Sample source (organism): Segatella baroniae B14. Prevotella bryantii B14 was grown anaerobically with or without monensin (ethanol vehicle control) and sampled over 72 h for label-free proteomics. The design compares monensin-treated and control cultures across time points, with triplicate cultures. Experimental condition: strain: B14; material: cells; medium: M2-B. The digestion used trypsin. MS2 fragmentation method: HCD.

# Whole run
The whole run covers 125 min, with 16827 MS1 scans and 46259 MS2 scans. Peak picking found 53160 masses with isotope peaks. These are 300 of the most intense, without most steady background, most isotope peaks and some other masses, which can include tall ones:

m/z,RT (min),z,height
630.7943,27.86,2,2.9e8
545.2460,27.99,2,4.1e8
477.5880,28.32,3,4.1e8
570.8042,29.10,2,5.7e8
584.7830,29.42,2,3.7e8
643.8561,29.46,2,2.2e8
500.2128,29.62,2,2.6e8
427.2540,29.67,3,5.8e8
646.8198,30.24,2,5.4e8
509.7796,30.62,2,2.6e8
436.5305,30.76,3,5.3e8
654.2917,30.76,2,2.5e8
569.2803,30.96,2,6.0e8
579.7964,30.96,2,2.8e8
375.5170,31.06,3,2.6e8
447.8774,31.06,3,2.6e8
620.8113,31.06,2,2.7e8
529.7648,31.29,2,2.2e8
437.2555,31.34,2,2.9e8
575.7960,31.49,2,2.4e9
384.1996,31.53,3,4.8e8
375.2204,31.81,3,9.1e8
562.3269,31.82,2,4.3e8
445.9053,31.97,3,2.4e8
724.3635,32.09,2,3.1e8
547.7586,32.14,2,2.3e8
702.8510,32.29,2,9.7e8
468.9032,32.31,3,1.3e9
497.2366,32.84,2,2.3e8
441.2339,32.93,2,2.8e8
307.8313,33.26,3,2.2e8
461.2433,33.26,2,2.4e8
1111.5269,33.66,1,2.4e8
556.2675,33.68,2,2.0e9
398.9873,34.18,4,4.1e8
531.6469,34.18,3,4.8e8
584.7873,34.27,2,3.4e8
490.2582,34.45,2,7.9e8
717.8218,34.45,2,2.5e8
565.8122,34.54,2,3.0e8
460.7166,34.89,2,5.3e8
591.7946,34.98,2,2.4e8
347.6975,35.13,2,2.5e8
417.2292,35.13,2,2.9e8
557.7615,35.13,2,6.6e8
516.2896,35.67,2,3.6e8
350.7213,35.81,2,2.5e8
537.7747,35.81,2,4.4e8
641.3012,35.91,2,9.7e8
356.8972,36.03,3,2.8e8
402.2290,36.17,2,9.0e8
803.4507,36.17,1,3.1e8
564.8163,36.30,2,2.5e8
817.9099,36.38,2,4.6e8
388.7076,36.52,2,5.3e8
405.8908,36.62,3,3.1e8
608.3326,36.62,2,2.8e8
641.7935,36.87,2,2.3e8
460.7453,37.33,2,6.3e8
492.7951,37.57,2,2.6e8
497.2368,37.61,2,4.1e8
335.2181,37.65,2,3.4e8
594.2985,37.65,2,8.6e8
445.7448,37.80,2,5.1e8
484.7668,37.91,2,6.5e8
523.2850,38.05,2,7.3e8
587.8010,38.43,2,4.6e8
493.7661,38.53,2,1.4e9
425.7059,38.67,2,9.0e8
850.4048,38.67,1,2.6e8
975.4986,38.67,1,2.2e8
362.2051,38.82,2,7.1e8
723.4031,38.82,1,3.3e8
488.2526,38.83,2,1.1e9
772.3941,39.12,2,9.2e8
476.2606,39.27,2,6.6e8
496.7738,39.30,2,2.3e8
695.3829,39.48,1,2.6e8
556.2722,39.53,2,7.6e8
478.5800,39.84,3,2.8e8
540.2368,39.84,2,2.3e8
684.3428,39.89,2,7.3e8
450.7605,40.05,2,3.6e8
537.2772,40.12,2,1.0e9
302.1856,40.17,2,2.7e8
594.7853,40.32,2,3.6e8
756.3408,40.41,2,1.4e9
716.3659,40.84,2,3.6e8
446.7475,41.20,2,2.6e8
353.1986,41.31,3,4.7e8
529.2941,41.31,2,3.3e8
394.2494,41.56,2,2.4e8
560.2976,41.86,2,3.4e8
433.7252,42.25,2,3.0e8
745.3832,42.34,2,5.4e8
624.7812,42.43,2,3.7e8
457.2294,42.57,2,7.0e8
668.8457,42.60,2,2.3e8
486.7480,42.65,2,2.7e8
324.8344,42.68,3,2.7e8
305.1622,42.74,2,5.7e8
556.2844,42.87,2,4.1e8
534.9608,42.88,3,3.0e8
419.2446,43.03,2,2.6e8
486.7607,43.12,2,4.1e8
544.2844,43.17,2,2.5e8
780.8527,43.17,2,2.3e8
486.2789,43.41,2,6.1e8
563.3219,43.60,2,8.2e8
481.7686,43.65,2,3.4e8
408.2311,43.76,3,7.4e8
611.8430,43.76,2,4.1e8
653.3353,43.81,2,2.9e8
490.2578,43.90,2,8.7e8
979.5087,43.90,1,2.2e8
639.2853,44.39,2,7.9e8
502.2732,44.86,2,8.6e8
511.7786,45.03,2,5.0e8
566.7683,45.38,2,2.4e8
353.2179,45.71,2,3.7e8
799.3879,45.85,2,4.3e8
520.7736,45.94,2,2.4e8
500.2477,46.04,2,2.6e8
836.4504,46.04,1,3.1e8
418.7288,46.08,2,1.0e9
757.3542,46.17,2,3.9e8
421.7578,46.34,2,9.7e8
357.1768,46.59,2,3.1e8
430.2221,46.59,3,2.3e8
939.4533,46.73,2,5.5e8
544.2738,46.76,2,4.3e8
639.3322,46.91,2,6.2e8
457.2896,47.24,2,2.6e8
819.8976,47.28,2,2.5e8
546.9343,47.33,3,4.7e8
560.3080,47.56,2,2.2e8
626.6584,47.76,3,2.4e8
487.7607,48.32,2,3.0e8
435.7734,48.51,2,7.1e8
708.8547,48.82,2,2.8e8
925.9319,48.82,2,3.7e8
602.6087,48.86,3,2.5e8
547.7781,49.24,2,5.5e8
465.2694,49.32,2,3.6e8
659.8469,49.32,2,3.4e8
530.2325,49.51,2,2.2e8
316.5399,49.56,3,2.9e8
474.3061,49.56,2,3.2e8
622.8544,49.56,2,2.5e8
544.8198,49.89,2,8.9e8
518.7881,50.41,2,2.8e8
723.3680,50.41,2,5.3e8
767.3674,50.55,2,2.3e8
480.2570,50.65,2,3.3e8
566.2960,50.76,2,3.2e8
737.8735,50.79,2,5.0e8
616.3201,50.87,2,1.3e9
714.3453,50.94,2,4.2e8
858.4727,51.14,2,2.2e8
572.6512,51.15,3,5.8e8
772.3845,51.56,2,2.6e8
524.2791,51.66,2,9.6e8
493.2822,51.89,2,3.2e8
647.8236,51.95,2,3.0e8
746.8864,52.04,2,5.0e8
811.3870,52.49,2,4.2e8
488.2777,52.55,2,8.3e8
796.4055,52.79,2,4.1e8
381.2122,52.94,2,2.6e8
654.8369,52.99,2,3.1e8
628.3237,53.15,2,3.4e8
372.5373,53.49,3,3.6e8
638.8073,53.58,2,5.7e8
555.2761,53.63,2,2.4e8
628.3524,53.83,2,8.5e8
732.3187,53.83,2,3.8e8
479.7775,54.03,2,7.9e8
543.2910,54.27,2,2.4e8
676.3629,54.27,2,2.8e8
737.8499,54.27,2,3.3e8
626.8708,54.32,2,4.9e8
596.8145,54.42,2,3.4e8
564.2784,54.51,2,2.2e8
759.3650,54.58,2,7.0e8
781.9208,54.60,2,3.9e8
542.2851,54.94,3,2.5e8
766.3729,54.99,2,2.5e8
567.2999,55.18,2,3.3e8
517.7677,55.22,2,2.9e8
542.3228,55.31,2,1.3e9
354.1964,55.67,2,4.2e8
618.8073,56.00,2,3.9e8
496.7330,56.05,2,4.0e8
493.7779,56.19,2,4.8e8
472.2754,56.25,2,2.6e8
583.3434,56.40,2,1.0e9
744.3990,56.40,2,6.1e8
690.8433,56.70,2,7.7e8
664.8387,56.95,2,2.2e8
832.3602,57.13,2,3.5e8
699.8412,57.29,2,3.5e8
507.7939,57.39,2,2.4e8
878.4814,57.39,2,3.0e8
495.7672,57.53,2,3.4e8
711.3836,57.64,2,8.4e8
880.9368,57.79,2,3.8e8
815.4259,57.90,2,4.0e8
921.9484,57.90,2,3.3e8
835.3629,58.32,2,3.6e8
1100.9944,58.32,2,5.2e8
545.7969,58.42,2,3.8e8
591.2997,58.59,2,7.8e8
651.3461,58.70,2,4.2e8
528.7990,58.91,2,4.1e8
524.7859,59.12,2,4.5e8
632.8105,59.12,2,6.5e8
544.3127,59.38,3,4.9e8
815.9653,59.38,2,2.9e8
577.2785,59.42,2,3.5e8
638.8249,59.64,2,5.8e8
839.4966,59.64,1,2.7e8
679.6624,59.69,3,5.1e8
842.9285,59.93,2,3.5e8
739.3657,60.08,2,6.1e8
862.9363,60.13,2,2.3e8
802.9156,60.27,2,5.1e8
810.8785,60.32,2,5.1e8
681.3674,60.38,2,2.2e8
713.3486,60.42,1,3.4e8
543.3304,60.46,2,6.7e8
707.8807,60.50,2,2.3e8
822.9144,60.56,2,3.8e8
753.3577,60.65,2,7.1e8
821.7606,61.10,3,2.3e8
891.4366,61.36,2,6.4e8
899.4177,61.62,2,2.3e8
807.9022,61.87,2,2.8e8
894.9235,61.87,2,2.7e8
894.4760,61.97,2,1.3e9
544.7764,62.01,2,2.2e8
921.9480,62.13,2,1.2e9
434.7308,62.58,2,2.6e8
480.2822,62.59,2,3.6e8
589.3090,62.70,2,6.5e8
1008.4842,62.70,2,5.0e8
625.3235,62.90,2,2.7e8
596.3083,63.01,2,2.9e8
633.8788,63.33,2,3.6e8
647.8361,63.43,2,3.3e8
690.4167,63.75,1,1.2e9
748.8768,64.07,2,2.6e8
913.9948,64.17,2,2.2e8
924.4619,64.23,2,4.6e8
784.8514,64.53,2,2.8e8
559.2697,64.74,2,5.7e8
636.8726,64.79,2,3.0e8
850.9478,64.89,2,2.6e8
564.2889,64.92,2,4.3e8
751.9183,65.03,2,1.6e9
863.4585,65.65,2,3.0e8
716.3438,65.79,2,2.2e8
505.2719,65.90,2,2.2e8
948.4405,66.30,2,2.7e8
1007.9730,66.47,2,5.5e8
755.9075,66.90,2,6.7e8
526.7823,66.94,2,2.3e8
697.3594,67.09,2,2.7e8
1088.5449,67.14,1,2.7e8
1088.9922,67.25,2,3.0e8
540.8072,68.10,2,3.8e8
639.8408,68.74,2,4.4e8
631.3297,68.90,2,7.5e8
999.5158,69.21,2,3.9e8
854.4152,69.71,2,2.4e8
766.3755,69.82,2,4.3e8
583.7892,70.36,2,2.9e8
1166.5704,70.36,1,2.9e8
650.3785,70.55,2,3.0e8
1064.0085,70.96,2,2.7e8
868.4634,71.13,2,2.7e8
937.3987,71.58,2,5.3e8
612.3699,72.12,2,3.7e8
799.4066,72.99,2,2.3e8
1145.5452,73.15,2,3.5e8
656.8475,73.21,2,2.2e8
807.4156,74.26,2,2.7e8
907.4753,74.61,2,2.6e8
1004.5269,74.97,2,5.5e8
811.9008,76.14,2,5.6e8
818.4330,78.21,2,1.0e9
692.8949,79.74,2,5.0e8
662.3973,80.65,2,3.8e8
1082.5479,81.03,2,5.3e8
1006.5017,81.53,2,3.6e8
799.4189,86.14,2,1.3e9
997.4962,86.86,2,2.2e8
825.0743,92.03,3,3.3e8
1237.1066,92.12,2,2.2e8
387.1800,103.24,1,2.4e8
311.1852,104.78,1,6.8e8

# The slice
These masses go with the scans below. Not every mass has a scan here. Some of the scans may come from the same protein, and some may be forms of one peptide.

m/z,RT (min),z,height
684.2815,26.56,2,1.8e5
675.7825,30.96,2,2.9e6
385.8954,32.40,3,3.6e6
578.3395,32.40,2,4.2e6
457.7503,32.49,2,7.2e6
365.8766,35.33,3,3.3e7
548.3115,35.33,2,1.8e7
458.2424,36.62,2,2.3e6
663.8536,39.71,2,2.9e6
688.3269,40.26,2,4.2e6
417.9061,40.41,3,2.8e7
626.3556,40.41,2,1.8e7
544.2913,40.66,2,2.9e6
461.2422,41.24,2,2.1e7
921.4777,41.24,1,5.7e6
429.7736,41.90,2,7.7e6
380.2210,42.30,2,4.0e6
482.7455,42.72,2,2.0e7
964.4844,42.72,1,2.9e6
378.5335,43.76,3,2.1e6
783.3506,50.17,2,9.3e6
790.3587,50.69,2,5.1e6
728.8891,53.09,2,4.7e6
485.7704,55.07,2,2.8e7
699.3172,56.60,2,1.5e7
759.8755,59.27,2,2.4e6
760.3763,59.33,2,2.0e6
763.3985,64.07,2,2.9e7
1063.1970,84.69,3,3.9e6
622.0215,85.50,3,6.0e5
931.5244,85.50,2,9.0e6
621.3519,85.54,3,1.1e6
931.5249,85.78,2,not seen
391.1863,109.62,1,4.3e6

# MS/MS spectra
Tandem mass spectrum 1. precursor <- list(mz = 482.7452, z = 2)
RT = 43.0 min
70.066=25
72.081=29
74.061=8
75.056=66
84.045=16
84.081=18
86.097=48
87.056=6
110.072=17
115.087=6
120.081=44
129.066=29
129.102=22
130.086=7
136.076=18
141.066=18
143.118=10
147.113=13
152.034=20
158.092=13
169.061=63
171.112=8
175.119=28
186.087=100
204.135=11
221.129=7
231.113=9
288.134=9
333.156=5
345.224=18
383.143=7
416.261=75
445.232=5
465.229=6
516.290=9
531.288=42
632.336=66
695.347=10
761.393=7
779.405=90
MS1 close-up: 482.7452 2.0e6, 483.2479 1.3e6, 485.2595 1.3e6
Likeliest peptide: GQFTDAGLR (prob. 0.99)
Source protein: beta-galactosidase (PBR_1965, D8DWD5, Segatella baroniae)
Matched peaks:
- 74.06: imm. T
- 84.05: imm. Q-NH3
- 86.10: imm. L/I
- 120.08: imm. F
- 129.07: internal AG
- 143.12: internal GL-CO
- 158.09: a2
- 169.06: b2-NH3
- 171.11: internal GL
- 175.12: y1
- 186.09: b2
- 333.16: b3
- 345.22: y3
- 416.26: y4
- 445.23: y8-H2O++
- 531.29: y5
- 632.34: y6
- 761.39: y7-H2O
- 779.41: y7

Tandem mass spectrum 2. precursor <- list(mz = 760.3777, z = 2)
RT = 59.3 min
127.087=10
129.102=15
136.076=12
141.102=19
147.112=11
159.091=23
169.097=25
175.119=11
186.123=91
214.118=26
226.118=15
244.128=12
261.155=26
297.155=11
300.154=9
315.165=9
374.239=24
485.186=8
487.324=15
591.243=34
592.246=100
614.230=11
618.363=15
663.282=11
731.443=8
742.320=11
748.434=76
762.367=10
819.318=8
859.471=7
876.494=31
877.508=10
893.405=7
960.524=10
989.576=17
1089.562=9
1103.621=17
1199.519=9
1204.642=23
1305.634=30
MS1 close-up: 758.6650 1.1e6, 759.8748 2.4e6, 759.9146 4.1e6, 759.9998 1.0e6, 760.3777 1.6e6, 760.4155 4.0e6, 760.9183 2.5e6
Likeliest peptide: NVTDENDLMIINK via the M+1 peak (prob. 0.99)
Source protein: DNA gyrase subunit A (gyrA, D8DZ12, Segatella baroniae)
Matched peaks:
- 129.10: y1-H2O
- 147.11: y1
- 186.12: a2
- 214.12: b2
- 244.13: y2-NH3
- 261.16: y2
- 297.16: b3-H2O
- 315.17: b3
- 374.24: y3
- 487.32: y4
- 618.36: y5
- 731.44: y6
- 960.52: y8
- 1089.56: y9
- 1305.63: y11

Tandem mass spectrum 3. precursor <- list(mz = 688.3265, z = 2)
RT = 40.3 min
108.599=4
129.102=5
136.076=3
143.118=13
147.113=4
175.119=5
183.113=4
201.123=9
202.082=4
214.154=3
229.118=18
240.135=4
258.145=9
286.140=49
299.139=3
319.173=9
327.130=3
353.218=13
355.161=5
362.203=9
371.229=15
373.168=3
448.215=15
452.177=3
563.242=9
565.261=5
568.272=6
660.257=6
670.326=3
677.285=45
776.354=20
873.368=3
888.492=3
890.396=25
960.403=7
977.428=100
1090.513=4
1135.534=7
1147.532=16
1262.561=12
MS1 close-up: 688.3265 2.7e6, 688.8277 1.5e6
Likeliest peptide: IDGISNVNDESGR (prob. 0.99)
Source protein: DNA gyrase subunit A (gyrA, D8DZ12, Segatella baroniae)
Matched peaks:
- 175.12: y1
- 201.12: a2
- 202.08: internal SN
- 229.12: b2
- 258.15: a3
- 286.14: b3
- 319.17: y3
- 448.22: y4
- 563.24: y5
- 565.26: y11-H2O++
- 660.26: y6-NH3
- 677.29: y6
- 776.35: y7
- 873.37: y8-NH3
- 890.40: y8
- 960.40: y9-NH3
- 977.43: y9
- 1090.51: y10
- 1147.53: y11
- 1262.56: y12

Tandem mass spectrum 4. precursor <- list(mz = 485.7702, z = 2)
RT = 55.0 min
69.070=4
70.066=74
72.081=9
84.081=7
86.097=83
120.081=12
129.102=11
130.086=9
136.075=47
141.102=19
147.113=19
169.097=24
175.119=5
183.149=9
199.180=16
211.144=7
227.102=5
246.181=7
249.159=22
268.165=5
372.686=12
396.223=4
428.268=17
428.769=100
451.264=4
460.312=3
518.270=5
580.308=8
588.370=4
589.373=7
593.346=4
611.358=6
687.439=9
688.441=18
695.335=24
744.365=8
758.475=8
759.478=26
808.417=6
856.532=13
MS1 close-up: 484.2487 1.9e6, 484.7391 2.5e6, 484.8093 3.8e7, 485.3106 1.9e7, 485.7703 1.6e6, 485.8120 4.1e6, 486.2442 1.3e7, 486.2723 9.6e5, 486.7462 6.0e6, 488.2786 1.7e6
Likeliest peptide: LLPEWANK (prob. 0.90)
Source protein: beta-galactosidase (PBR_1965, D8DWD5, Segatella baroniae)
Matched peaks:
- 70.07: imm. P
- 84.08: imm. K-NH3
- 86.10: imm. L/I
- 129.10: y1-H2O
- 130.09: y1-NH3
- 147.11: y1
- 199.18: a2
- 372.69: y6++
- 518.27: y4
- 744.37: y6
Probably mixed in: IPAVQTLVK, 2+, precursor 484.81. Ions: b2 211.14, y2 246.18, y4 460.31, y5 588.37, y6 687.44, y7 758.48

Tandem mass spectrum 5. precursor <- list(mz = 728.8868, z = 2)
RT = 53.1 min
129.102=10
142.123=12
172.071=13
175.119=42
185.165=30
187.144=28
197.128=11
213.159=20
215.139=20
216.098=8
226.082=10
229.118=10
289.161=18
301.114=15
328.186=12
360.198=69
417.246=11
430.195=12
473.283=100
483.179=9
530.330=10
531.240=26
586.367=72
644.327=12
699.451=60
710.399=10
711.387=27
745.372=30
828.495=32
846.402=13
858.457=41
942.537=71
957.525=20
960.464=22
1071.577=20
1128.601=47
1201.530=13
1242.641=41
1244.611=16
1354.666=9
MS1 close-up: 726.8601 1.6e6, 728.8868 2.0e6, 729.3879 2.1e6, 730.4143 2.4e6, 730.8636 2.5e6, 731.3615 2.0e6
Likeliest peptide: LTNGENELIIANR (prob. 0.90)
Source protein: DNA gyrase subunit A (gyrA, D8DZ12, Segatella baroniae)
Matched peaks:
- 172.07: internal NG
- 175.12: y1
- 187.14: a2
- 197.13: b2-H2O
- 215.14: b2
- 216.10: internal TN
- 289.16: y2
- 301.11: internal NGE
- 360.20: y3
- 473.28: y4
- 586.37: y5
- 699.45: y6
- 828.50: y7
- 942.54: y8
- 1071.58: y9
- 1128.60: y10
- 1242.64: y11

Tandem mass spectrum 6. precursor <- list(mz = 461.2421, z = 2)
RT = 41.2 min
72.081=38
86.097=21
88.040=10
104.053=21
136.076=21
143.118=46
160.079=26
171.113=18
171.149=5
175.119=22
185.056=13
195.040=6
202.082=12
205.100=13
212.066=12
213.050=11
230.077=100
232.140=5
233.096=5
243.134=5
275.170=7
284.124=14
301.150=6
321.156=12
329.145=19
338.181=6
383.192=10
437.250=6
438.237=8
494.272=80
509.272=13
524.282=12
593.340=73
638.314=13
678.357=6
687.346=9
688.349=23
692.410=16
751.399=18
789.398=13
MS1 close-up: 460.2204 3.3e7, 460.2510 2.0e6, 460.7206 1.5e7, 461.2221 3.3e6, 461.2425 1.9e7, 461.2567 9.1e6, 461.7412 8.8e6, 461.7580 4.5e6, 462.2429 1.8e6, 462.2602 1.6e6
Likeliest peptide: DNVVGVYR (prob. 0.99)
Source protein: beta-galactosidase (PBR_1965, D8DWD5, Segatella baroniae)
Matched peaks:
- 72.08: imm. V
- 88.04: a1
- 136.08: imm. Y
- 175.12: y1
- 202.08: a2
- 212.07: b2-H2O
- 213.05: b2-NH3
- 230.08: b2
- 301.15: a3
- 321.16: y2-NH3
- 329.15: b3
- 338.18: y2
- 437.25: y3
- 494.27: y4
- 593.34: y5
- 692.41: y6

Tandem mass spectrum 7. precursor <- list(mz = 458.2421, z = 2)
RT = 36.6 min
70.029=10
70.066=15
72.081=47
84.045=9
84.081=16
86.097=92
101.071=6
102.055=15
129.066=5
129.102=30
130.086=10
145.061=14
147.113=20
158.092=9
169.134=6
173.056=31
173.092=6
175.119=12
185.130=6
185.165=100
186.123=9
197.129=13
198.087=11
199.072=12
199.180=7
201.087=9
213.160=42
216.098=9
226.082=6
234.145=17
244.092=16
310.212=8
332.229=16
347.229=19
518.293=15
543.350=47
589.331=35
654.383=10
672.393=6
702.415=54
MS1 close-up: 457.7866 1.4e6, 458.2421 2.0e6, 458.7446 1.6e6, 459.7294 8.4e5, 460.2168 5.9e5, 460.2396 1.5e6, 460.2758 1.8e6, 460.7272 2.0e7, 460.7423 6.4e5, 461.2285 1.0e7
Likeliest peptide: N[Deamidated]GAEPVLSK (prob. 0.98)
Source protein: beta-galactosidase (PBR_1965, D8DWD5, Segatella baroniae)
Matched peaks:
- 70.07: imm. P
- 72.08: imm. V
- 84.05: imm. E-H2O
- 84.08: imm. K-NH3
- 86.10: imm. L/I
- 101.07: internal GA-CO
- 102.06: imm. E
- 129.07: internal GA
- 129.10: y1-H2O
- 130.09: y1-NH3
- 145.06: a2
- 147.11: y1
- 169.13: internal PV-CO
- 173.06: b2
- 173.09: internal AE-CO
- 185.17: internal VL-CO
- 197.13: internal PV
- 201.09: internal AE
- 213.16: internal VL
- 216.10: a3
- 226.08: b3-H2O
- 234.15: y2
- 244.09: b3
- 310.21: internal PVL
- 347.23: y3
- 543.35: y5
- 654.38: y6-H2O
- 672.39: y6

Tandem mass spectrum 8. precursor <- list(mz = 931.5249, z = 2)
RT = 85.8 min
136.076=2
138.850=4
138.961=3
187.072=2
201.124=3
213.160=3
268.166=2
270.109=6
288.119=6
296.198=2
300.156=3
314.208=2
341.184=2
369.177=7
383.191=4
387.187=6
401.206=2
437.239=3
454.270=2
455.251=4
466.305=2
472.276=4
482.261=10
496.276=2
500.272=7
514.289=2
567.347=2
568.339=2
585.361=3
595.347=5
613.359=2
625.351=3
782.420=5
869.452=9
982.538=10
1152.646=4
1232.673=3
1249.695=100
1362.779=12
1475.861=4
Likeliest peptide: GETVLLPGIISPSFIYR (prob. 0.99)
Source protein: beta-galactosidase (PBR_1965, D8DWD5, Segatella baroniae)
Matched peaks:
- 136.08: imm. Y
- 187.07: b2
- 201.12: internal TV
- 213.16: internal VL
- 268.17: internal LPG
- 270.11: b3-H2O
- 288.12: b3
- 296.20: internal TVL-H2O
- 314.21: internal TVL
- 369.18: b4-H2O
- 387.19: b4
- 472.28: a5
- 482.26: b5-H2O
- 500.27: b5
- 585.36: a6
- 595.35: b6-H2O
- 613.36: b6
- 625.35: y11++
- 782.42: y6
- 869.45: y7
- 982.54: y8
- 1152.65: y10
- 1232.67: y11-NH3
- 1249.70: y11
- 1362.78: y12
- 1475.86: y13

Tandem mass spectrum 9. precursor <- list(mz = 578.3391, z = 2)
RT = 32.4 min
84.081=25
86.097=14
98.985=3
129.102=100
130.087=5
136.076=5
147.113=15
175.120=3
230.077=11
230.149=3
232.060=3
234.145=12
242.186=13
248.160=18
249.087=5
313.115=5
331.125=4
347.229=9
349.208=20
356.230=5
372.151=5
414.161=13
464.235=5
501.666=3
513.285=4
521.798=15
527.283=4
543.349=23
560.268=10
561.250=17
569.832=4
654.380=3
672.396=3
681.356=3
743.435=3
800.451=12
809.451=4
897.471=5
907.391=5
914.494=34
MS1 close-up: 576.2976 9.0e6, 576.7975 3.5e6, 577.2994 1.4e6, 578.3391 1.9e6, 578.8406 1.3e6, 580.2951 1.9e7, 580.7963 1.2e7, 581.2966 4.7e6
Against scan 7, this peptide measures about 240.19 Da heavier. The peaks in common include that scan's y1, y2, y3, y5 and y6.
Likeliest peptide: LKNGAEPVLSK (prob. 0.99)
Source protein: beta-galactosidase (PBR_1965, D8DWD5, Segatella baroniae)
Matched peaks:
- 84.08: imm. K-NH3
- 86.10: imm. L/I
- 129.10: y1-H2O
- 130.09: y1-NH3
- 147.11: y1
- 234.15: y2
- 242.19: b2
- 347.23: y3
- 356.23: b3
- 372.15: internal NGAE
- 513.29: y10-NH3++
- 521.80: y10++
- 543.35: y5
- 569.83: parent-NH3++
- 654.38: y6-H2O
- 672.40: y6
- 743.44: y7
- 800.45: y8
- 809.45: b8
- 897.47: y9-NH3
- 914.49: y9

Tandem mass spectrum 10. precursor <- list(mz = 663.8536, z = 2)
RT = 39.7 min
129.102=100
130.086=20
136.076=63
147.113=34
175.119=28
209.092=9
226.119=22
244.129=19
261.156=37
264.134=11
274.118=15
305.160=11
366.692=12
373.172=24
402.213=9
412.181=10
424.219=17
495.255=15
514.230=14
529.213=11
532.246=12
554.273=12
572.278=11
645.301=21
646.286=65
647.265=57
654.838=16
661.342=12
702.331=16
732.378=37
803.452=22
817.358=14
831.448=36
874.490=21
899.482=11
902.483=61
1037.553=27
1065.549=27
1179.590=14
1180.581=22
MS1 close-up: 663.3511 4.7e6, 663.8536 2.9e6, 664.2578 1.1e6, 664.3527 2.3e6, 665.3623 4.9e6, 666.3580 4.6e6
Likeliest peptide: RLNYNAVAYNK via the M+1 peak (prob. 0.99)
Source protein: beta-galactosidase (PBR_1965, D8DWD5, Segatella baroniae)
Matched peaks:
- 129.10: y1-H2O
- 130.09: y1-NH3
- 136.08: imm. Y
- 147.11: y1
- 244.13: y2-NH3
- 261.16: y2
- 366.69: b6++
- 424.22: y3
- 495.26: y4
- 654.84: parent-NH3++
- 661.34: b5
- 732.38: b6
- 803.45: a7
- 831.45: b7
- 874.49: a8
- 902.48: b8
- 1037.55: a9
- 1065.55: b9
- 1179.59: b10

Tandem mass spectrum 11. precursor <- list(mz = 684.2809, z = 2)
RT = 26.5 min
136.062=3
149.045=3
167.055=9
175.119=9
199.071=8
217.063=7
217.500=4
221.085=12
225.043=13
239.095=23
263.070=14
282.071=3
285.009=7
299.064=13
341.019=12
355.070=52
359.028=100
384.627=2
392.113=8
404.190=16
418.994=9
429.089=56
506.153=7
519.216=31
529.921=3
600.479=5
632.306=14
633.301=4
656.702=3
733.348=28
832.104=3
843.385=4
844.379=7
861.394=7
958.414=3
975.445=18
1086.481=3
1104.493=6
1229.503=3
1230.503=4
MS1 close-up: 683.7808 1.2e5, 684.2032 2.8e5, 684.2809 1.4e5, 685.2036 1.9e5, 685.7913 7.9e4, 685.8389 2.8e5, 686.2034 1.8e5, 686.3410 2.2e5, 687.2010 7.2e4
Likeliest peptide: M[Oxidation]DENQTIDNDR via the M+1 peak (prob. 0.99)
Source protein: DNA gyrase subunit A (gyrA, D8DZ12, Segatella baroniae)
Matched peaks:
- 175.12: y1
- 199.07: b2-CH4SO
- 263.07: b2
- 392.11: b3
- 404.19: y3
- 506.15: b4
- 519.22: y4
- 632.31: y5
- 733.35: y6
- 844.38: y7-NH3
- 958.41: y8-NH3
- 975.45: y8
- 1086.48: y9-H2O
- 1104.49: y9

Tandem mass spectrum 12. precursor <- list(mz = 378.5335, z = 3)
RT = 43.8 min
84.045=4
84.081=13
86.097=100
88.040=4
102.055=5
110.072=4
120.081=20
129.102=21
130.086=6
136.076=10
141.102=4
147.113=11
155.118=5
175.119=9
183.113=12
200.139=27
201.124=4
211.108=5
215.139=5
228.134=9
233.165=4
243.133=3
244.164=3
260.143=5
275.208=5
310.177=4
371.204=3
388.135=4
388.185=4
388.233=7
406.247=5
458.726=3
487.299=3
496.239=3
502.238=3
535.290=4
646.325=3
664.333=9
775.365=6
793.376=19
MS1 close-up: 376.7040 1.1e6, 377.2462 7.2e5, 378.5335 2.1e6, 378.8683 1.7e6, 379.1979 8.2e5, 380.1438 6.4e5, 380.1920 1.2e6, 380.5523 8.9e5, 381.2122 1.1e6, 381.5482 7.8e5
Likeliest peptide: INIEEEMKK (prob. 0.99)
Source protein: DNA gyrase subunit A (gyrA, D8DZ12, Segatella baroniae)
Matched peaks:
- 84.05: imm. E-H2O
- 84.08: imm. K-NH3
- 86.10: imm. L/I
- 102.06: imm. E
- 129.10: y1-H2O
- 130.09: y1-NH3
- 147.11: y1
- 200.14: a2
- 211.11: b2-NH3
- 215.14: internal IE-CO
- 228.13: b2
- 243.13: internal IE
- 260.14: internal MK
- 275.21: y2
- 388.14: internal EEE
- 388.19: y6-H2O++
- 406.25: y3
- 502.24: y8-NH3++
- 535.29: y4
- 646.33: y5-H2O
- 664.33: y5
- 775.37: y6-H2O
- 793.38: y6

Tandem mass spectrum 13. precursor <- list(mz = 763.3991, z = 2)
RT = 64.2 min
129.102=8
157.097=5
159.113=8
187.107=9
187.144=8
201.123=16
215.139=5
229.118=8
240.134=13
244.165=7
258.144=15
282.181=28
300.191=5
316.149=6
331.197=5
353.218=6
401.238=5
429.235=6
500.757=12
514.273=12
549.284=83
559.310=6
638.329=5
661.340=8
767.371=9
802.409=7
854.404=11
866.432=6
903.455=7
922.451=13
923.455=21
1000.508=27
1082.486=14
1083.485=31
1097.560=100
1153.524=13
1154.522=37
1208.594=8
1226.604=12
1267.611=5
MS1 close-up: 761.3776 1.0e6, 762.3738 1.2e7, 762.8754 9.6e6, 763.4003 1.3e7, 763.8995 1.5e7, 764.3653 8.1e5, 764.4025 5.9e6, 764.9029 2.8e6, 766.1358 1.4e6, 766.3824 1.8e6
Likeliest peptide: LSVEPPTGWVESPK (prob. 0.99)
Source protein: beta-galactosidase (PBR_1965, D8DWD5, Segatella baroniae)
Matched peaks:
- 129.10: y1-H2O
- 159.11: internal SV-CO
- 187.11: internal SV
- 201.12: b2
- 229.12: internal VE
- 244.17: y2
- 282.18: b3-H2O
- 300.19: b3
- 316.15: internal SVE
- 331.20: y3
- 401.24: a4
- 429.24: b4
- 500.76: y9++
- 549.28: y10++
- 559.31: y5
- 638.33: internal PPTGWV
- 802.41: y7
- 903.46: y8
- 1000.51: y9
- 1097.56: y10
- 1208.59: y11-H2O
- 1226.60: y11
Probably mixed in: GVTIAC[Carbamidomethyl]GGFFGPQGR, 2+, precursor 762.37. Ions: b2 157.10, b3 258.14, y5 514.27, y6 661.34, y9 922.45, y10 1082.49, y11 1153.52

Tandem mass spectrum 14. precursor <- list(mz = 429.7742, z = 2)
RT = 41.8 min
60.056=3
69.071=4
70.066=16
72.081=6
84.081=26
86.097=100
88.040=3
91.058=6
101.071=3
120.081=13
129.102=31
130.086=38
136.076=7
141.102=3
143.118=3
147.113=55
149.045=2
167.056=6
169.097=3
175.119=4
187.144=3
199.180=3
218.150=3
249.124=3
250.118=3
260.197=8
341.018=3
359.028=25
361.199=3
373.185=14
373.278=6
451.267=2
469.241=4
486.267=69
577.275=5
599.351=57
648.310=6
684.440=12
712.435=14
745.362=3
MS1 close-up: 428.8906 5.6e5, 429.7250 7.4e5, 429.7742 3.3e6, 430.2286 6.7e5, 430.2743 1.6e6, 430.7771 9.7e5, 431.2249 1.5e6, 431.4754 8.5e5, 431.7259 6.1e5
Likeliest peptide: RTIDLIK (prob. 0.90)
Source protein: beta-galactosidase (PBR_1965, D8DWD5, Segatella baroniae)
Matched peaks:
- 84.08: imm. K-NH3
- 86.10: imm. L/I
- 88.04: imm. D
- 129.10: y1-H2O
- 130.09: y1-NH3
- 147.11: y1
- 260.20: y2
- 373.28: y3
- 469.24: b4-NH3
- 486.27: b4
- 599.35: b5
- 684.44: a6
- 712.44: b6

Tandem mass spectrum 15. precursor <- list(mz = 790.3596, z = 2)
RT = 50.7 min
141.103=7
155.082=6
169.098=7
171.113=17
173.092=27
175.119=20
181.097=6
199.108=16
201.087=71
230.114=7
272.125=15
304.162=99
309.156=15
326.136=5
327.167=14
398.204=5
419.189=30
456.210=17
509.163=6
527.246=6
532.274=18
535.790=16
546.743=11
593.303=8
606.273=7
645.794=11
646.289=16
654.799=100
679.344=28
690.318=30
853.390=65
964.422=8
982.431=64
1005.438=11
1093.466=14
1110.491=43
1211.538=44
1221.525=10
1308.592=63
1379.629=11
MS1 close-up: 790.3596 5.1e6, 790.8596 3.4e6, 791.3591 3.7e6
Likeliest peptide: AEAPTQEC[Propionamide]FIDER (prob. 0.90)
Source protein: beta-galactosidase (PBR_1965, D8DWD5, Segatella baroniae)
Matched peaks:
- 141.10: internal AP-CO
- 169.10: internal AP
- 171.11: internal PT-CO
- 173.09: a2
- 175.12: y1
- 181.10: internal PT-H2O
- 199.11: internal PT
- 201.09: b2
- 230.11: internal TQ
- 272.13: b3
- 304.16: y2
- 309.16: internal PTQ-H2O
- 327.17: internal PTQ
- 398.20: internal APTQ
- 419.19: y3
- 456.21: internal PTQE
- 532.27: y4
- 546.74: y8-H2O++
- 606.27: y9++
- 645.79: y10-H2O++
- 646.29: y10-NH3++
- 654.80: y10++
- 679.34: y5
- 690.32: y11++
- 853.39: y6
- 964.42: y7-H2O
- 982.43: y7
- 1093.47: y8-NH3
- 1110.49: y8
- 1211.54: y9
- 1308.59: y10
- 1379.63: y11

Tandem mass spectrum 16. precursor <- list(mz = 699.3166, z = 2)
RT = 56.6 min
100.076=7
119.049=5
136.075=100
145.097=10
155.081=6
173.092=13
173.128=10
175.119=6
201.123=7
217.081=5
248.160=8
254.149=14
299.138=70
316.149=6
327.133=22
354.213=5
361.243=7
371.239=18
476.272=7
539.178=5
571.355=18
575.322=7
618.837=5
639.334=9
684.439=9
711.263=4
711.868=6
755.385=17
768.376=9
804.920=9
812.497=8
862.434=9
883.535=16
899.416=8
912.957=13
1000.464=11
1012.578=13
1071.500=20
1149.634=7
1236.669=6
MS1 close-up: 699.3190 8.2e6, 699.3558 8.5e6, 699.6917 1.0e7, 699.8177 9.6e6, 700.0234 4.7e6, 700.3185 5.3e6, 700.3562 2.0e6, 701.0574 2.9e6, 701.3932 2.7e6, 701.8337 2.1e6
Likeliest peptide: YYATMEYDITK (prob. 0.99)
Source protein: beta-galactosidase (PBR_1965, D8DWD5, Segatella baroniae)
Matched peaks:
- 136.08: imm. Y
- 248.16: y2
- 299.14: a2
- 327.13: b2
- 361.24: y3
- 476.27: y4
- 539.18: internal MEYD
- 639.33: y5
- 768.38: y6
- 899.42: y7
- 1000.46: y8
- 1071.50: y9
Probably mixed in: ATVTDVSGESHEAQISLPVR, 3+, precursor 699.36. Ions: b2 173.09, y1 175.12, y3 371.24, y5 571.36, y6 684.44, y7 812.50, y8 883.54, y9 1012.58, y10 1149.63, y11 1236.67

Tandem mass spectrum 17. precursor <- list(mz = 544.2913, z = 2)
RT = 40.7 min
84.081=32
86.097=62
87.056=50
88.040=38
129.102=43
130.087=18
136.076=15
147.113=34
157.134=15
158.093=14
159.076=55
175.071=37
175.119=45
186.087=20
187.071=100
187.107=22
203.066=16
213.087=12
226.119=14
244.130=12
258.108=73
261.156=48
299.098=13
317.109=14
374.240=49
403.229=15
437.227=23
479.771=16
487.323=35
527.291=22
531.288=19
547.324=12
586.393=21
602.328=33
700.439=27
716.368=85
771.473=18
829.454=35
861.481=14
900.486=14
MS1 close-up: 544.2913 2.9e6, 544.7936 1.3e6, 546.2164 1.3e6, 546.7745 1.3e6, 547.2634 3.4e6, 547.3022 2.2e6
Likeliest peptide: DSNANVILNK (prob. 0.99)
Source protein: DNA gyrase subunit A (gyrA, D8DZ12, Segatella baroniae)
Matched peaks:
- 84.08: imm. K-NH3
- 86.10: imm. L/I
- 87.06: imm. N
- 88.04: a1
- 129.10: y1-H2O
- 130.09: y1-NH3
- 147.11: y1
- 175.07: a2
- 203.07: b2
- 244.13: y2-NH3
- 261.16: y2
- 299.10: b3-H2O
- 317.11: b3
- 374.24: y3
- 487.32: y4
- 586.39: y5
- 700.44: y6
- 771.47: y7
Probably mixed in: DAALNAQIDR, 2+, precursor 543.78. Ions: y1 175.12, b2 187.07, b3 258.11, y3 403.23, y4 531.29, y5 602.33, y6 716.37, y7 829.45, y8 900.49

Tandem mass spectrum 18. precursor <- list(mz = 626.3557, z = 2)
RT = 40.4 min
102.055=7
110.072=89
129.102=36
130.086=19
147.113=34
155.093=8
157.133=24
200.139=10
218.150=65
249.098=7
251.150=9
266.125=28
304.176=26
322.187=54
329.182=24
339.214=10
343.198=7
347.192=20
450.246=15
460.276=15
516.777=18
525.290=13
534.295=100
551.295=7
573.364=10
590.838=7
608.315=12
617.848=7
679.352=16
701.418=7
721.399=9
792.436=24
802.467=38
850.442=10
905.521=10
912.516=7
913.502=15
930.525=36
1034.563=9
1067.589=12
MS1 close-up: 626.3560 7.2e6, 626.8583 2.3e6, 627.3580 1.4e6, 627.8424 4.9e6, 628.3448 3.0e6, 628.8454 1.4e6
Likeliest peptide: ALHQTQLLEAK (prob. 0.99)
Source protein: beta-galactosidase (PBR_1965, D8DWD5, Segatella baroniae)
Matched peaks:
- 102.06: imm. E
- 110.07: imm. H
- 129.10: y1-H2O
- 130.09: y1-NH3
- 147.11: y1
- 157.13: a2
- 200.14: y2-H2O
- 218.15: y2
- 251.15: internal LH
- 266.13: internal HQ
- 304.18: b3-H2O
- 322.19: b3
- 329.18: y3-H2O
- 343.20: internal TQL
- 347.19: y3
- 450.25: b4
- 460.28: y4
- 525.29: y9-H2O++
- 534.30: y9++
- 551.30: b5
- 573.36: y5
- 590.84: y10++
- 617.85: parent-NH3++
- 679.35: b6
- 701.42: y6
- 792.44: b7
- 802.47: y7
- 905.52: b8
- 912.52: y8-H2O
- 913.50: y8-NH3
- 930.53: y8
- 1034.56: b9
- 1067.59: y9

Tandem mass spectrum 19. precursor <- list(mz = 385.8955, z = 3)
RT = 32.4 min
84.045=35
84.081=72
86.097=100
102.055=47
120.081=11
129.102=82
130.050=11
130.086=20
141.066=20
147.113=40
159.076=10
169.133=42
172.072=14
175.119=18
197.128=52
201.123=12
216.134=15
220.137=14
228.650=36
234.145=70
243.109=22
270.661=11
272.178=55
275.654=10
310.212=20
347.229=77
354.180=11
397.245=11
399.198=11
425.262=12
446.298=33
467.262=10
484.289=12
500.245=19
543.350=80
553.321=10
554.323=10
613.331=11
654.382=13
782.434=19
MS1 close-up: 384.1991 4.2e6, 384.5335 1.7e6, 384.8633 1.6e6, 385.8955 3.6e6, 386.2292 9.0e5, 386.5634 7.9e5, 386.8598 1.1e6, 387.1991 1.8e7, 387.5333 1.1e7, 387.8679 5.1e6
Same neutral mass as scan 9, at another charge and at about the same time. Shared peaks include scan 9's y1, y2, y3 and y5.
Likeliest peptide: LKNGAEPVLSK (prob. 0.99)
Source protein: beta-galactosidase (PBR_1965, D8DWD5, Segatella baroniae)
Matched peaks:
- 84.05: imm. E-H2O
- 84.08: imm. K-NH3
- 86.10: imm. L/I
- 102.06: imm. E
- 129.10: y1-H2O
- 130.09: y1-NH3
- 147.11: y1
- 169.13: internal PV-CO
- 172.07: internal NG
- 197.13: internal PV
- 201.12: internal LS
- 216.13: y2-H2O
- 234.15: y2
- 243.11: internal NGA
- 272.18: y5++
- 310.21: internal PVL
- 347.23: y3
- 397.25: internal PVLS
- 446.30: y4
- 467.26: b5-NH3
- 484.29: b5
- 543.35: y5
- 613.33: b6
- 654.38: y6-H2O
- 782.43: y8-H2O

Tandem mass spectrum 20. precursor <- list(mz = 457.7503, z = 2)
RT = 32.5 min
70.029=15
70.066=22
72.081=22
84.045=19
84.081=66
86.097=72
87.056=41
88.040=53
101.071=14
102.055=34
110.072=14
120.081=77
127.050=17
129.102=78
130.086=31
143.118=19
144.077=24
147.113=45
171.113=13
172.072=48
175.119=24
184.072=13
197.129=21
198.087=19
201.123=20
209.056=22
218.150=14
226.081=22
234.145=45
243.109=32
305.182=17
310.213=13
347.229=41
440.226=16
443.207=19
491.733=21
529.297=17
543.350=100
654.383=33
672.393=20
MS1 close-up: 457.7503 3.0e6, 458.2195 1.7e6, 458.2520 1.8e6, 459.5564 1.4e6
Relative to scan 7, the neutral mass is about 0.98 Da lighter. Recurring here: that scan's y1, y2, y3, y5 and y6. Shifted by that mass: scan 7's b2 to 172.07, b3 to 243.11.
Likeliest peptide: NGAEPVLSK (prob. 0.99)
Source protein: beta-galactosidase (PBR_1965, D8DWD5, Segatella baroniae)
Matched peaks:
- 70.07: imm. P
- 72.08: imm. V
- 84.05: imm. E-H2O
- 84.08: imm. K-NH3
- 86.10: imm. L/I
- 87.06: a1
- 102.06: imm. E
- 129.10: y1-H2O
- 130.09: y1-NH3
- 144.08: a2
- 147.11: y1
- 172.07: b2
- 197.13: internal PV
- 201.12: internal LS
- 226.08: b3-NH3
- 234.15: y2
- 243.11: b3
- 310.21: internal PVL
- 347.23: y3
- 543.35: y5
- 654.38: y6-H2O
- 672.39: y6

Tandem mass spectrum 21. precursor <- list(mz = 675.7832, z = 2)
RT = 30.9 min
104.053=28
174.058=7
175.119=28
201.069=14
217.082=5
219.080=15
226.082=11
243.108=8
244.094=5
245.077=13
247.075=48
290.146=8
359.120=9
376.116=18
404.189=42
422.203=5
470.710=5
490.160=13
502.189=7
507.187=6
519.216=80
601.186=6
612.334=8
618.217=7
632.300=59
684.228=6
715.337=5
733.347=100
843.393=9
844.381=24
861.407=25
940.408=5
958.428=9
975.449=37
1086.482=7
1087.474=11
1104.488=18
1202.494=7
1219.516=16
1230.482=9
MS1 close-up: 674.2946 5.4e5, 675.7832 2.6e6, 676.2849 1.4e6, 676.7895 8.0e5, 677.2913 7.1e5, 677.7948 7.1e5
Likeliest peptide: MDENQTIDNDR (prob. 0.99)
Source protein: DNA gyrase subunit A (gyrA, D8DZ12, Segatella baroniae)
Matched peaks:
- 104.05: imm. M
- 175.12: y1
- 217.08: internal DE-CO
- 219.08: a2
- 226.08: internal EN-H2O
- 243.11: internal NQ
- 244.09: internal EN
- 245.08: internal DE
- 247.08: b2
- 290.15: y2
- 359.12: internal DEN
- 376.12: b3
- 404.19: y3
- 422.20: y7-H2O++
- 490.16: b4
- 502.19: y4-NH3
- 519.22: y4
- 618.22: b5
- 632.30: y5
- 715.34: y6-H2O
- 733.35: y6
- 843.39: y7-H2O
- 844.38: y7-NH3
- 861.41: y7
- 958.43: y8-NH3
- 975.45: y8
- 1086.48: y9-H2O
- 1087.47: y9-NH3
- 1104.49: y9
- 1202.49: y10-NH3
- 1219.52: y10

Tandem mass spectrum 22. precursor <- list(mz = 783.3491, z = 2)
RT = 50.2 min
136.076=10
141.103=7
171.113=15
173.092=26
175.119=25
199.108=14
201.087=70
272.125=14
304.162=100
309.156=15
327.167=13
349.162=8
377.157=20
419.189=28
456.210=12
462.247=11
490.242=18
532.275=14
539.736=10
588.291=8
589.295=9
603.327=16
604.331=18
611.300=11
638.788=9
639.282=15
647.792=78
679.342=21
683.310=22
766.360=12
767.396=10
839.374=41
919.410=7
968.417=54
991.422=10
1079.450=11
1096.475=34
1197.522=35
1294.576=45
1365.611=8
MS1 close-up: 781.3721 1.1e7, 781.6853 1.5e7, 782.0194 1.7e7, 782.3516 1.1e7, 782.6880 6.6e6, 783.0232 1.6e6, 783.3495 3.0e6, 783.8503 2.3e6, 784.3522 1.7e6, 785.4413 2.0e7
Compared with scan 15, the neutral mass is about 14.02 Da lighter. Shared peaks include scan 15's b2, b3, y1, y2, y3, y4 and y5. Shifted by that mass: that scan's y6 to 839.37, y7 to 968.42, y8 to 1096.48, y9 to 1197.52, y10 to 1294.58.
Likeliest peptide: AEAPTQEC[Carbamidomethyl]FIDER (prob. 0.99)
Source protein: beta-galactosidase (PBR_1965, D8DWD5, Segatella baroniae)
Matched peaks:
- 171.11: internal PT-CO
- 173.09: a2
- 175.12: y1
- 199.11: internal PT
- 201.09: b2
- 272.13: b3
- 304.16: y2
- 309.16: internal PTQ-H2O
- 327.17: internal PTQ
- 419.19: y3
- 456.21: internal PTQE
- 532.28: y4
- 539.74: y8-H2O++
- 638.79: y10-H2O++
- 639.28: y10-NH3++
- 647.79: y10++
- 679.34: y5
- 683.31: y11++
- 839.37: y6
- 968.42: y7
- 1079.45: y8-NH3
- 1096.48: y8
- 1197.52: y9
- 1294.58: y10
- 1365.61: y11

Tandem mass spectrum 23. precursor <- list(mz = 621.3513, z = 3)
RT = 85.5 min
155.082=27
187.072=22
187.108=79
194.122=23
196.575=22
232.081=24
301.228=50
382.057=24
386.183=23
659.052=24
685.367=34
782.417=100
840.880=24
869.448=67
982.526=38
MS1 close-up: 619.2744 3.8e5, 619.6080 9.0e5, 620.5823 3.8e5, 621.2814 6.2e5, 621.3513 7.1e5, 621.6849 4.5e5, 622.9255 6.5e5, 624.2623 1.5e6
The same neutral mass as scan 8, at another charge and at about the same time. Recurring here: scan 8's b2, y6, y7 and y8.
Likeliest peptide: GETVLLPGIISPSFIYR (prob. 0.90)
Source protein: beta-galactosidase (PBR_1965, D8DWD5, Segatella baroniae)
Matched peaks:
- 155.08: internal PG
- 187.07: b2
- 685.37: y5
- 782.42: y6
- 869.45: y7
- 982.53: y8

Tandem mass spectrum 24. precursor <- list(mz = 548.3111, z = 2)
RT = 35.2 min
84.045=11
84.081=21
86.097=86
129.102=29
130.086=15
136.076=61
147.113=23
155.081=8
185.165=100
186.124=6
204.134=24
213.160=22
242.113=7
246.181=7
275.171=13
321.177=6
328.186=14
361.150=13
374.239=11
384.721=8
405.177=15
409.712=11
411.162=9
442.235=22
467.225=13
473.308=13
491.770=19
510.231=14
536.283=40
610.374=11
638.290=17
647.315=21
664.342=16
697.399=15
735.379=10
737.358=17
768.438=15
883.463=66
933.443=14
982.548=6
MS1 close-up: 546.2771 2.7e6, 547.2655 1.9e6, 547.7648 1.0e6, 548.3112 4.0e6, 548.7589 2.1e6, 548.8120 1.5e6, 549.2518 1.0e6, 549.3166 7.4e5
Likeliest peptide: LVDASHVQVK (prob. 0.99)
Source protein: beta-galactosidase (PBR_1965, D8DWD5, Segatella baroniae)
Matched peaks:
- 84.05: imm. Q-NH3
- 84.08: imm. K-NH3
- 86.10: imm. L/I
- 129.10: y1-H2O
- 130.09: y1-NH3
- 147.11: y1
- 185.17: a2
- 213.16: b2
- 246.18: y2
- 328.19: b3
- 374.24: y3
- 384.72: y7++
- 411.16: internal DASH
- 442.24: y8++
- 473.31: y4
- 491.77: y9++
- 697.40: y6
- 768.44: y7
- 883.46: y8

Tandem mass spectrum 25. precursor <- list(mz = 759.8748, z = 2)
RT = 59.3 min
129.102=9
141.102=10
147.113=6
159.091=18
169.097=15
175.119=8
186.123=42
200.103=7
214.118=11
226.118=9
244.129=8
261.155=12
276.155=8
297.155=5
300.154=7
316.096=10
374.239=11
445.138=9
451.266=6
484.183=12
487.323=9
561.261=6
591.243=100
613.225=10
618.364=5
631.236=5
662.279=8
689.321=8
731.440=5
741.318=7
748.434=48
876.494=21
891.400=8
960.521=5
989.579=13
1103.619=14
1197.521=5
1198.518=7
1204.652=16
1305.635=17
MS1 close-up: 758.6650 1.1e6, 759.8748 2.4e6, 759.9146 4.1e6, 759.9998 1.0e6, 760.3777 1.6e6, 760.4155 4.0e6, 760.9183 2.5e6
Likeliest peptide: NVTDENDLMIINK (prob. 0.99)
Source protein: DNA gyrase subunit A (gyrA, D8DZ12, Segatella baroniae)
Matched peaks:
- 129.10: y1-H2O
- 147.11: y1
- 186.12: a2
- 214.12: b2
- 244.13: y2-NH3
- 261.16: y2
- 297.16: b3-H2O
- 374.24: y3
- 487.32: y4
- 618.36: y5
- 960.52: y8
- 1305.64: y11
Probably mixed in: IGEVHDGAATMDWMAQEQER, 3+, precursor 758.67. Ions: y1 175.12, b3 300.15, y4 561.26, y5 689.32, y7 891.40, b12 1197.52

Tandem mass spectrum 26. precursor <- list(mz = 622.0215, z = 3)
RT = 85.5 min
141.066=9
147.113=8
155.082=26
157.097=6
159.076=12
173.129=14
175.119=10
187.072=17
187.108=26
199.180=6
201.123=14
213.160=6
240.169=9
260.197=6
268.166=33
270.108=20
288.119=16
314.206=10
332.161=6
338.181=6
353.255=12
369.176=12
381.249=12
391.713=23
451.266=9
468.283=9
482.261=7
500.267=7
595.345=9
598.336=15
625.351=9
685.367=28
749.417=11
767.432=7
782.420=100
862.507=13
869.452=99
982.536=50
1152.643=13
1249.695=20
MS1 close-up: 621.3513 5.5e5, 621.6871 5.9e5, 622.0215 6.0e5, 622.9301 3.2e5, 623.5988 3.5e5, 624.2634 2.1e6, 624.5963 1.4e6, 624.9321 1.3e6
Likeliest peptide: GETVLLPGIISPSFIYR via the M+2 peak (prob. 0.99)
Source protein: beta-galactosidase (PBR_1965, D8DWD5, Segatella baroniae)
Matched peaks:
- 155.08: internal PG
- 159.08: a2
- 173.13: internal TV-CO
- 175.12: y1
- 187.07: b2
- 201.12: internal TV
- 213.16: internal VL
- 268.17: internal LPG
- 270.11: b3-H2O
- 288.12: b3
- 314.21: internal TVL
- 332.16: internal PSF
- 338.18: y2
- 369.18: b4-H2O
- 381.25: internal LLPG
- 391.71: y6++
- 451.27: y3
- 468.28: internal PGIIS
- 482.26: b5-H2O
- 500.27: b5
- 595.35: b6-H2O
- 598.34: y4
- 625.35: y11++
- 685.37: y5
- 749.42: b8-H2O
- 767.43: b8
- 782.42: y6
- 862.51: b9-H2O
- 869.45: y7
- 982.54: y8
- 1152.64: y10
- 1249.70: y11

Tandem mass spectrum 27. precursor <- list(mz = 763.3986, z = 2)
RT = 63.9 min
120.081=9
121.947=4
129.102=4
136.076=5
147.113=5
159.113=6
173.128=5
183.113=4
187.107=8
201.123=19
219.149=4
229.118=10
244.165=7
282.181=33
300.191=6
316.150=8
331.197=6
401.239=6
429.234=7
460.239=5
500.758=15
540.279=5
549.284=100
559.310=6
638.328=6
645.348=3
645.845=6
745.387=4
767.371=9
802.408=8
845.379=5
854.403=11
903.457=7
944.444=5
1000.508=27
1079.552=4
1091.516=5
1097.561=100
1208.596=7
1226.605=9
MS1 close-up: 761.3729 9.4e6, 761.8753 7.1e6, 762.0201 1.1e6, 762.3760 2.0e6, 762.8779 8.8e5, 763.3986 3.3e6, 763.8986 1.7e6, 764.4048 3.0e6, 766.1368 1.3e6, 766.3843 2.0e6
The same precursor as scan 13 and at about the same time. Recurring here: scan 13's y5, y7, y8, y9, y9++, y10, y10++ and y11.
Likeliest peptide: LSVEPPTGWVESPK (prob. 0.99)
Source protein: beta-galactosidase (PBR_1965, D8DWD5, Segatella baroniae)
Matched peaks:
- 129.10: y1-H2O
- 147.11: y1
- 159.11: internal SV-CO
- 173.13: a2
- 183.11: b2-H2O
- 187.11: internal SV
- 201.12: b2
- 229.12: internal VE
- 244.17: y2
- 282.18: b3-H2O
- 300.19: b3
- 316.15: internal SVE
- 331.20: y3
- 401.24: a4
- 429.23: b4
- 460.24: y4
- 500.76: y9++
- 540.28: y10-H2O++
- 549.28: y10++
- 559.31: y5
- 638.33: internal PPTGWV
- 745.39: y6
- 802.41: y7
- 903.46: y8
- 1000.51: y9
- 1079.55: y10-H2O
- 1097.56: y10
- 1208.60: y11-H2O
- 1226.61: y11

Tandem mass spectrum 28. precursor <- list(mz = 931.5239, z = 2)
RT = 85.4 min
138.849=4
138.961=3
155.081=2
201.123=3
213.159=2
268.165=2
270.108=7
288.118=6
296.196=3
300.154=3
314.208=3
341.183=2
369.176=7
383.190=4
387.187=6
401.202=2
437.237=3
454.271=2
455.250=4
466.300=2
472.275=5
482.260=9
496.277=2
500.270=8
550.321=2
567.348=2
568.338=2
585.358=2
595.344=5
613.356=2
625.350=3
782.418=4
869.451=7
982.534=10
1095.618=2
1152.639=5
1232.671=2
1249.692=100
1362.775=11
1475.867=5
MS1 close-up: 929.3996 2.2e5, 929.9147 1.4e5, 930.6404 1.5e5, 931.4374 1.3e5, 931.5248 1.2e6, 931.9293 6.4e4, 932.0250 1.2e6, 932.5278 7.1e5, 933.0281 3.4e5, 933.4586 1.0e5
Same neutral mass as scan 23, in a different charge state and at about the same time. Recurring here: that scan's y6, y7 and y8.
Likeliest peptide: GETVLLPGIISPSFIYR (prob. 0.99)
Source protein: beta-galactosidase (PBR_1965, D8DWD5, Segatella baroniae)
Matched peaks:
- 155.08: internal PG
- 201.12: internal TV
- 213.16: internal VL
- 268.17: internal LPG
- 270.11: b3-H2O
- 288.12: b3
- 296.20: internal TVL-H2O
- 314.21: internal TVL
- 369.18: b4-H2O
- 387.19: b4
- 472.28: a5
- 482.26: b5-H2O
- 500.27: b5
- 585.36: a6
- 595.34: b6-H2O
- 613.36: b6
- 625.35: y11++
- 782.42: y6
- 869.45: y7
- 982.53: y8
- 1095.62: y9
- 1152.64: y10
- 1232.67: y11-NH3
- 1249.69: y11
- 1362.78: y12
- 1475.87: y13

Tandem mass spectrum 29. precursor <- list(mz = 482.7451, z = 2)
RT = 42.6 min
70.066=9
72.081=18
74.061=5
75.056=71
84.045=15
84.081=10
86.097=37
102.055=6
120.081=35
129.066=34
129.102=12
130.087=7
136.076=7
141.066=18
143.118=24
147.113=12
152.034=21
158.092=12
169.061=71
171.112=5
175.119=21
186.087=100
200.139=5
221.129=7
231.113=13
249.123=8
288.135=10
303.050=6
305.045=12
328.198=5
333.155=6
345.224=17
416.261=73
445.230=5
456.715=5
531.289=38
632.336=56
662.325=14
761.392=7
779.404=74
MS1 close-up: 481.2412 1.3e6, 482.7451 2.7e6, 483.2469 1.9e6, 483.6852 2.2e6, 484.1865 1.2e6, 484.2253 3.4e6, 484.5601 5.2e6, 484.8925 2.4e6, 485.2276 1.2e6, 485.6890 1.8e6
The same precursor as scan 1 and at about the same time. Shared peaks include that scan's b2, b3, y1, y3, y4, y5, y6 and y7.
Likeliest peptide: GQFTDAGLR (prob. 0.99)
Source protein: beta-galactosidase (PBR_1965, D8DWD5, Segatella baroniae)
Matched peaks:
- 74.06: imm. T
- 84.05: imm. Q-NH3
- 86.10: imm. L/I
- 120.08: imm. F
- 129.07: internal AG
- 143.12: internal GL-CO
- 158.09: a2
- 169.06: b2-NH3
- 171.11: internal GL
- 175.12: y1
- 186.09: b2
- 221.13: internal FT-CO
- 231.11: internal FT-H2O
- 249.12: internal FT
- 328.20: y3-NH3
- 333.16: b3
- 345.22: y3
- 416.26: y4
- 445.23: y8-H2O++
- 531.29: y5
- 632.34: y6
- 761.39: y7-H2O
- 779.40: y7

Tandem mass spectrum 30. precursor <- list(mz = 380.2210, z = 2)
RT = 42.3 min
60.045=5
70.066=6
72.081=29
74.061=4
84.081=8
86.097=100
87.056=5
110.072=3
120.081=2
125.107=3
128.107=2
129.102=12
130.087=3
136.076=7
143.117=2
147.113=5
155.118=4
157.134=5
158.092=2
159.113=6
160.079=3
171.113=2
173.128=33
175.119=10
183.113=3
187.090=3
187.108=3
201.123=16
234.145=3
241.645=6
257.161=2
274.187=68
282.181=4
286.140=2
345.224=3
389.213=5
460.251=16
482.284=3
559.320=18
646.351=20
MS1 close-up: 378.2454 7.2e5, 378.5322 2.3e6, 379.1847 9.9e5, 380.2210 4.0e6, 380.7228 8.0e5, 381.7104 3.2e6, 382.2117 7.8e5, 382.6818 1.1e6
Likeliest peptide: LSVADVR (prob. 0.99)
Source protein: DNA gyrase subunit A (gyrA, D8DZ12, Segatella baroniae)
Matched peaks:
- 60.05: imm. S
- 72.08: imm. V
- 86.10: imm. L/I
- 143.12: internal VA-CO
- 158.09: y1-NH3
- 159.11: internal SV-CO
- 171.11: internal VA
- 173.13: a2
- 175.12: y1
- 183.11: b2-H2O
- 187.11: internal SV
- 201.12: b2
- 257.16: y2-NH3
- 274.19: y2
- 282.18: b3-H2O
- 286.14: internal VAD
- 389.21: y3
- 460.25: y4
- 559.32: y5
- 646.35: y6

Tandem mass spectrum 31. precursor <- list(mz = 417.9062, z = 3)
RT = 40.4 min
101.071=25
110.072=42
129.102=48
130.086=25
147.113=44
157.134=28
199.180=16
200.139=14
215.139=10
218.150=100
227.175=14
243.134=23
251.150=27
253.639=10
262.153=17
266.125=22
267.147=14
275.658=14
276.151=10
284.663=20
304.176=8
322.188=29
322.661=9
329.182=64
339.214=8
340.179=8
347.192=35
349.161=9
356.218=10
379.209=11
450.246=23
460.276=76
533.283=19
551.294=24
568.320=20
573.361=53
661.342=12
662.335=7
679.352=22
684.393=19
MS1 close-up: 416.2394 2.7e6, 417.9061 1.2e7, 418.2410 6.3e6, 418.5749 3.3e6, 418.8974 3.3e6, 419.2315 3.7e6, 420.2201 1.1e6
Same neutral mass as scan 18, in a different charge state and at about the same time. The peaks in common include that scan's b4, b5, b6, y1, y2, y3, y4 and y5.
Likeliest peptide: ALHQTQLLEAK (prob. 0.99)
Source protein: beta-galactosidase (PBR_1965, D8DWD5, Segatella baroniae)
Matched peaks:
- 101.07: imm. Q
- 110.07: imm. H
- 129.10: y1-H2O
- 130.09: y1-NH3
- 147.11: y1
- 157.13: a2
- 199.18: internal LL-CO
- 200.14: y2-H2O
- 215.14: internal LE-CO
- 218.15: y2
- 227.18: internal LL
- 243.13: internal LE
- 251.15: internal LH
- 266.13: internal HQ
- 267.15: b5-H2O++
- 276.15: b5++
- 304.18: b3-H2O
- 322.19: b3
- 329.18: y3-H2O
- 340.18: b6++
- 347.19: y3
- 356.22: internal LLE
- 379.21: internal LHQ
- 450.25: b4
- 460.28: y4
- 533.28: b5-H2O
- 551.29: b5
- 573.36: y5
- 661.34: b6-H2O
- 679.35: b6
- 684.39: y6-NH3

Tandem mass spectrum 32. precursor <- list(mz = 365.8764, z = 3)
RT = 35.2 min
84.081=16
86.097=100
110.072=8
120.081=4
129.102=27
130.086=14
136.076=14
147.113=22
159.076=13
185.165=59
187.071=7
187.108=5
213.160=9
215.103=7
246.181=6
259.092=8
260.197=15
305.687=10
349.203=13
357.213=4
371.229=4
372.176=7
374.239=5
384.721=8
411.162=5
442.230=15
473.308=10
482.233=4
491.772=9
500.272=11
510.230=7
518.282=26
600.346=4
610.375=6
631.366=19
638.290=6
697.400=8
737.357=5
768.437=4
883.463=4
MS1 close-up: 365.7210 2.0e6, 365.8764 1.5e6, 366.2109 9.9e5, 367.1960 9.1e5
The same neutral mass as scan 24, at another charge and at about the same time. The peaks in common include that scan's y2, y3, y4, y6, y7, y7++, y8 and y9++.
Likeliest peptide: LVDASHVQVK (prob. 0.99)
Source protein: beta-galactosidase (PBR_1965, D8DWD5, Segatella baroniae)
Matched peaks:
- 84.08: imm. K-NH3
- 86.10: imm. L/I
- 110.07: imm. H
- 129.10: y1-H2O
- 130.09: y1-NH3
- 147.11: y1
- 159.08: internal AS
- 185.17: a2
- 187.07: internal DA
- 187.11: internal VD-CO
- 213.16: b2
- 215.10: internal VD
- 246.18: y2
- 305.69: y5++
- 349.20: y6++
- 357.21: y3-NH3
- 374.24: y3
- 384.72: y7++
- 411.16: internal DASH
- 473.31: y4
- 491.77: y9++
- 697.40: y6
- 768.44: y7
- 883.46: y8

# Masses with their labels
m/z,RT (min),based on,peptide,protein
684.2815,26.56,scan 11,M[Oxidation]DENQTIDNDR via the M+1 peak,gyrA
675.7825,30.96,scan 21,MDENQTIDNDR,gyrA
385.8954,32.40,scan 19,LKNGAEPVLSK,beta-galactosidase (D8DWD5)
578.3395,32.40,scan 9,LKNGAEPVLSK,beta-galactosidase (D8DWD5)
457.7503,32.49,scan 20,NGAEPVLSK,beta-galactosidase (D8DWD5)
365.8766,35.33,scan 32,LVDASHVQVK,beta-galactosidase (D8DWD5)
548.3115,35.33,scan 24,LVDASHVQVK,beta-galactosidase (D8DWD5)
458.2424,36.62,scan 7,N[Deamidated]GAEPVLSK,beta-galactosidase (D8DWD5)
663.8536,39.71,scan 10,RLNYNAVAYNK via the M+1 peak,beta-galactosidase (D8DWD5)
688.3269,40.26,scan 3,IDGISNVNDESGR,gyrA
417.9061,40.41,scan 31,ALHQTQLLEAK,beta-galactosidase (D8DWD5)
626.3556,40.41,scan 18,ALHQTQLLEAK,beta-galactosidase (D8DWD5)
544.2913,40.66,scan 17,DSNANVILNK,gyrA
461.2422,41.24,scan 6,DNVVGVYR,beta-galactosidase (D8DWD5)
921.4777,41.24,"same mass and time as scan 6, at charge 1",DNVVGVYR,beta-galactosidase (D8DWD5)
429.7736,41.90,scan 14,RTIDLIK,beta-galactosidase (D8DWD5)
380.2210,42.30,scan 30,LSVADVR,gyrA
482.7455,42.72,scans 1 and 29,GQFTDAGLR,beta-galactosidase (D8DWD5)
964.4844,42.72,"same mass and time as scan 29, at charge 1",GQFTDAGLR,beta-galactosidase (D8DWD5)
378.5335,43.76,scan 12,INIEEEMKK,gyrA
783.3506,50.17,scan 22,AEAPTQEC[Carbamidomethyl]FIDER,beta-galactosidase (D8DWD5)
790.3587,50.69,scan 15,AEAPTQEC[Propionamide]FIDER,beta-galactosidase (D8DWD5)
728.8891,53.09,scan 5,LTNGENELIIANR,gyrA
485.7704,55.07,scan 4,LLPEWANK,beta-galactosidase (D8DWD5)
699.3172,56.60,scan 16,YYATMEYDITK,beta-galactosidase (D8DWD5)
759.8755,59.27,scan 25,NVTDENDLMIINK,gyrA
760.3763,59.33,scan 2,NVTDENDLMIINK via the M+1 peak,gyrA
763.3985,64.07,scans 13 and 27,LSVEPPTGWVESPK,beta-galactosidase (D8DWD5)
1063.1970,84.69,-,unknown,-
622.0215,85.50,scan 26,GETVLLPGIISPSFIYR via the M+2 peak,beta-galactosidase (D8DWD5)
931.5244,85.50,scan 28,GETVLLPGIISPSFIYR,beta-galactosidase (D8DWD5)
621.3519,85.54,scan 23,GETVLLPGIISPSFIYR,beta-galactosidase (D8DWD5)
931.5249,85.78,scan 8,GETVLLPGIISPSFIYR,beta-galactosidase (D8DWD5)
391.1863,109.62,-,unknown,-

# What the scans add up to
- Scans 1, 4, 6, 7, 8, 9, 10, 13, 14, 15, 16, 18, 19, 20, 22, 23, 24, 26, 27, 28, 29, 31 and 32: 13 peptides of beta-galactosidase (PBR_1965, D8DWD5, Segatella baroniae). These scans cover residues 63-70, 75-82, 112-122, 141-168, 189-202, 206-223 and 244-286 of its 572 residues.
- Scans 2, 3, 5, 11, 12, 17, 21, 25 and 30: 7 peptides of DNA gyrase subunit A (gyrA, D8DZ12, Segatella baroniae). These scans cover residues 1-11, 15-23, 288-300, 312-321, 660-672, 764-776 and 783-789 of its 876 residues.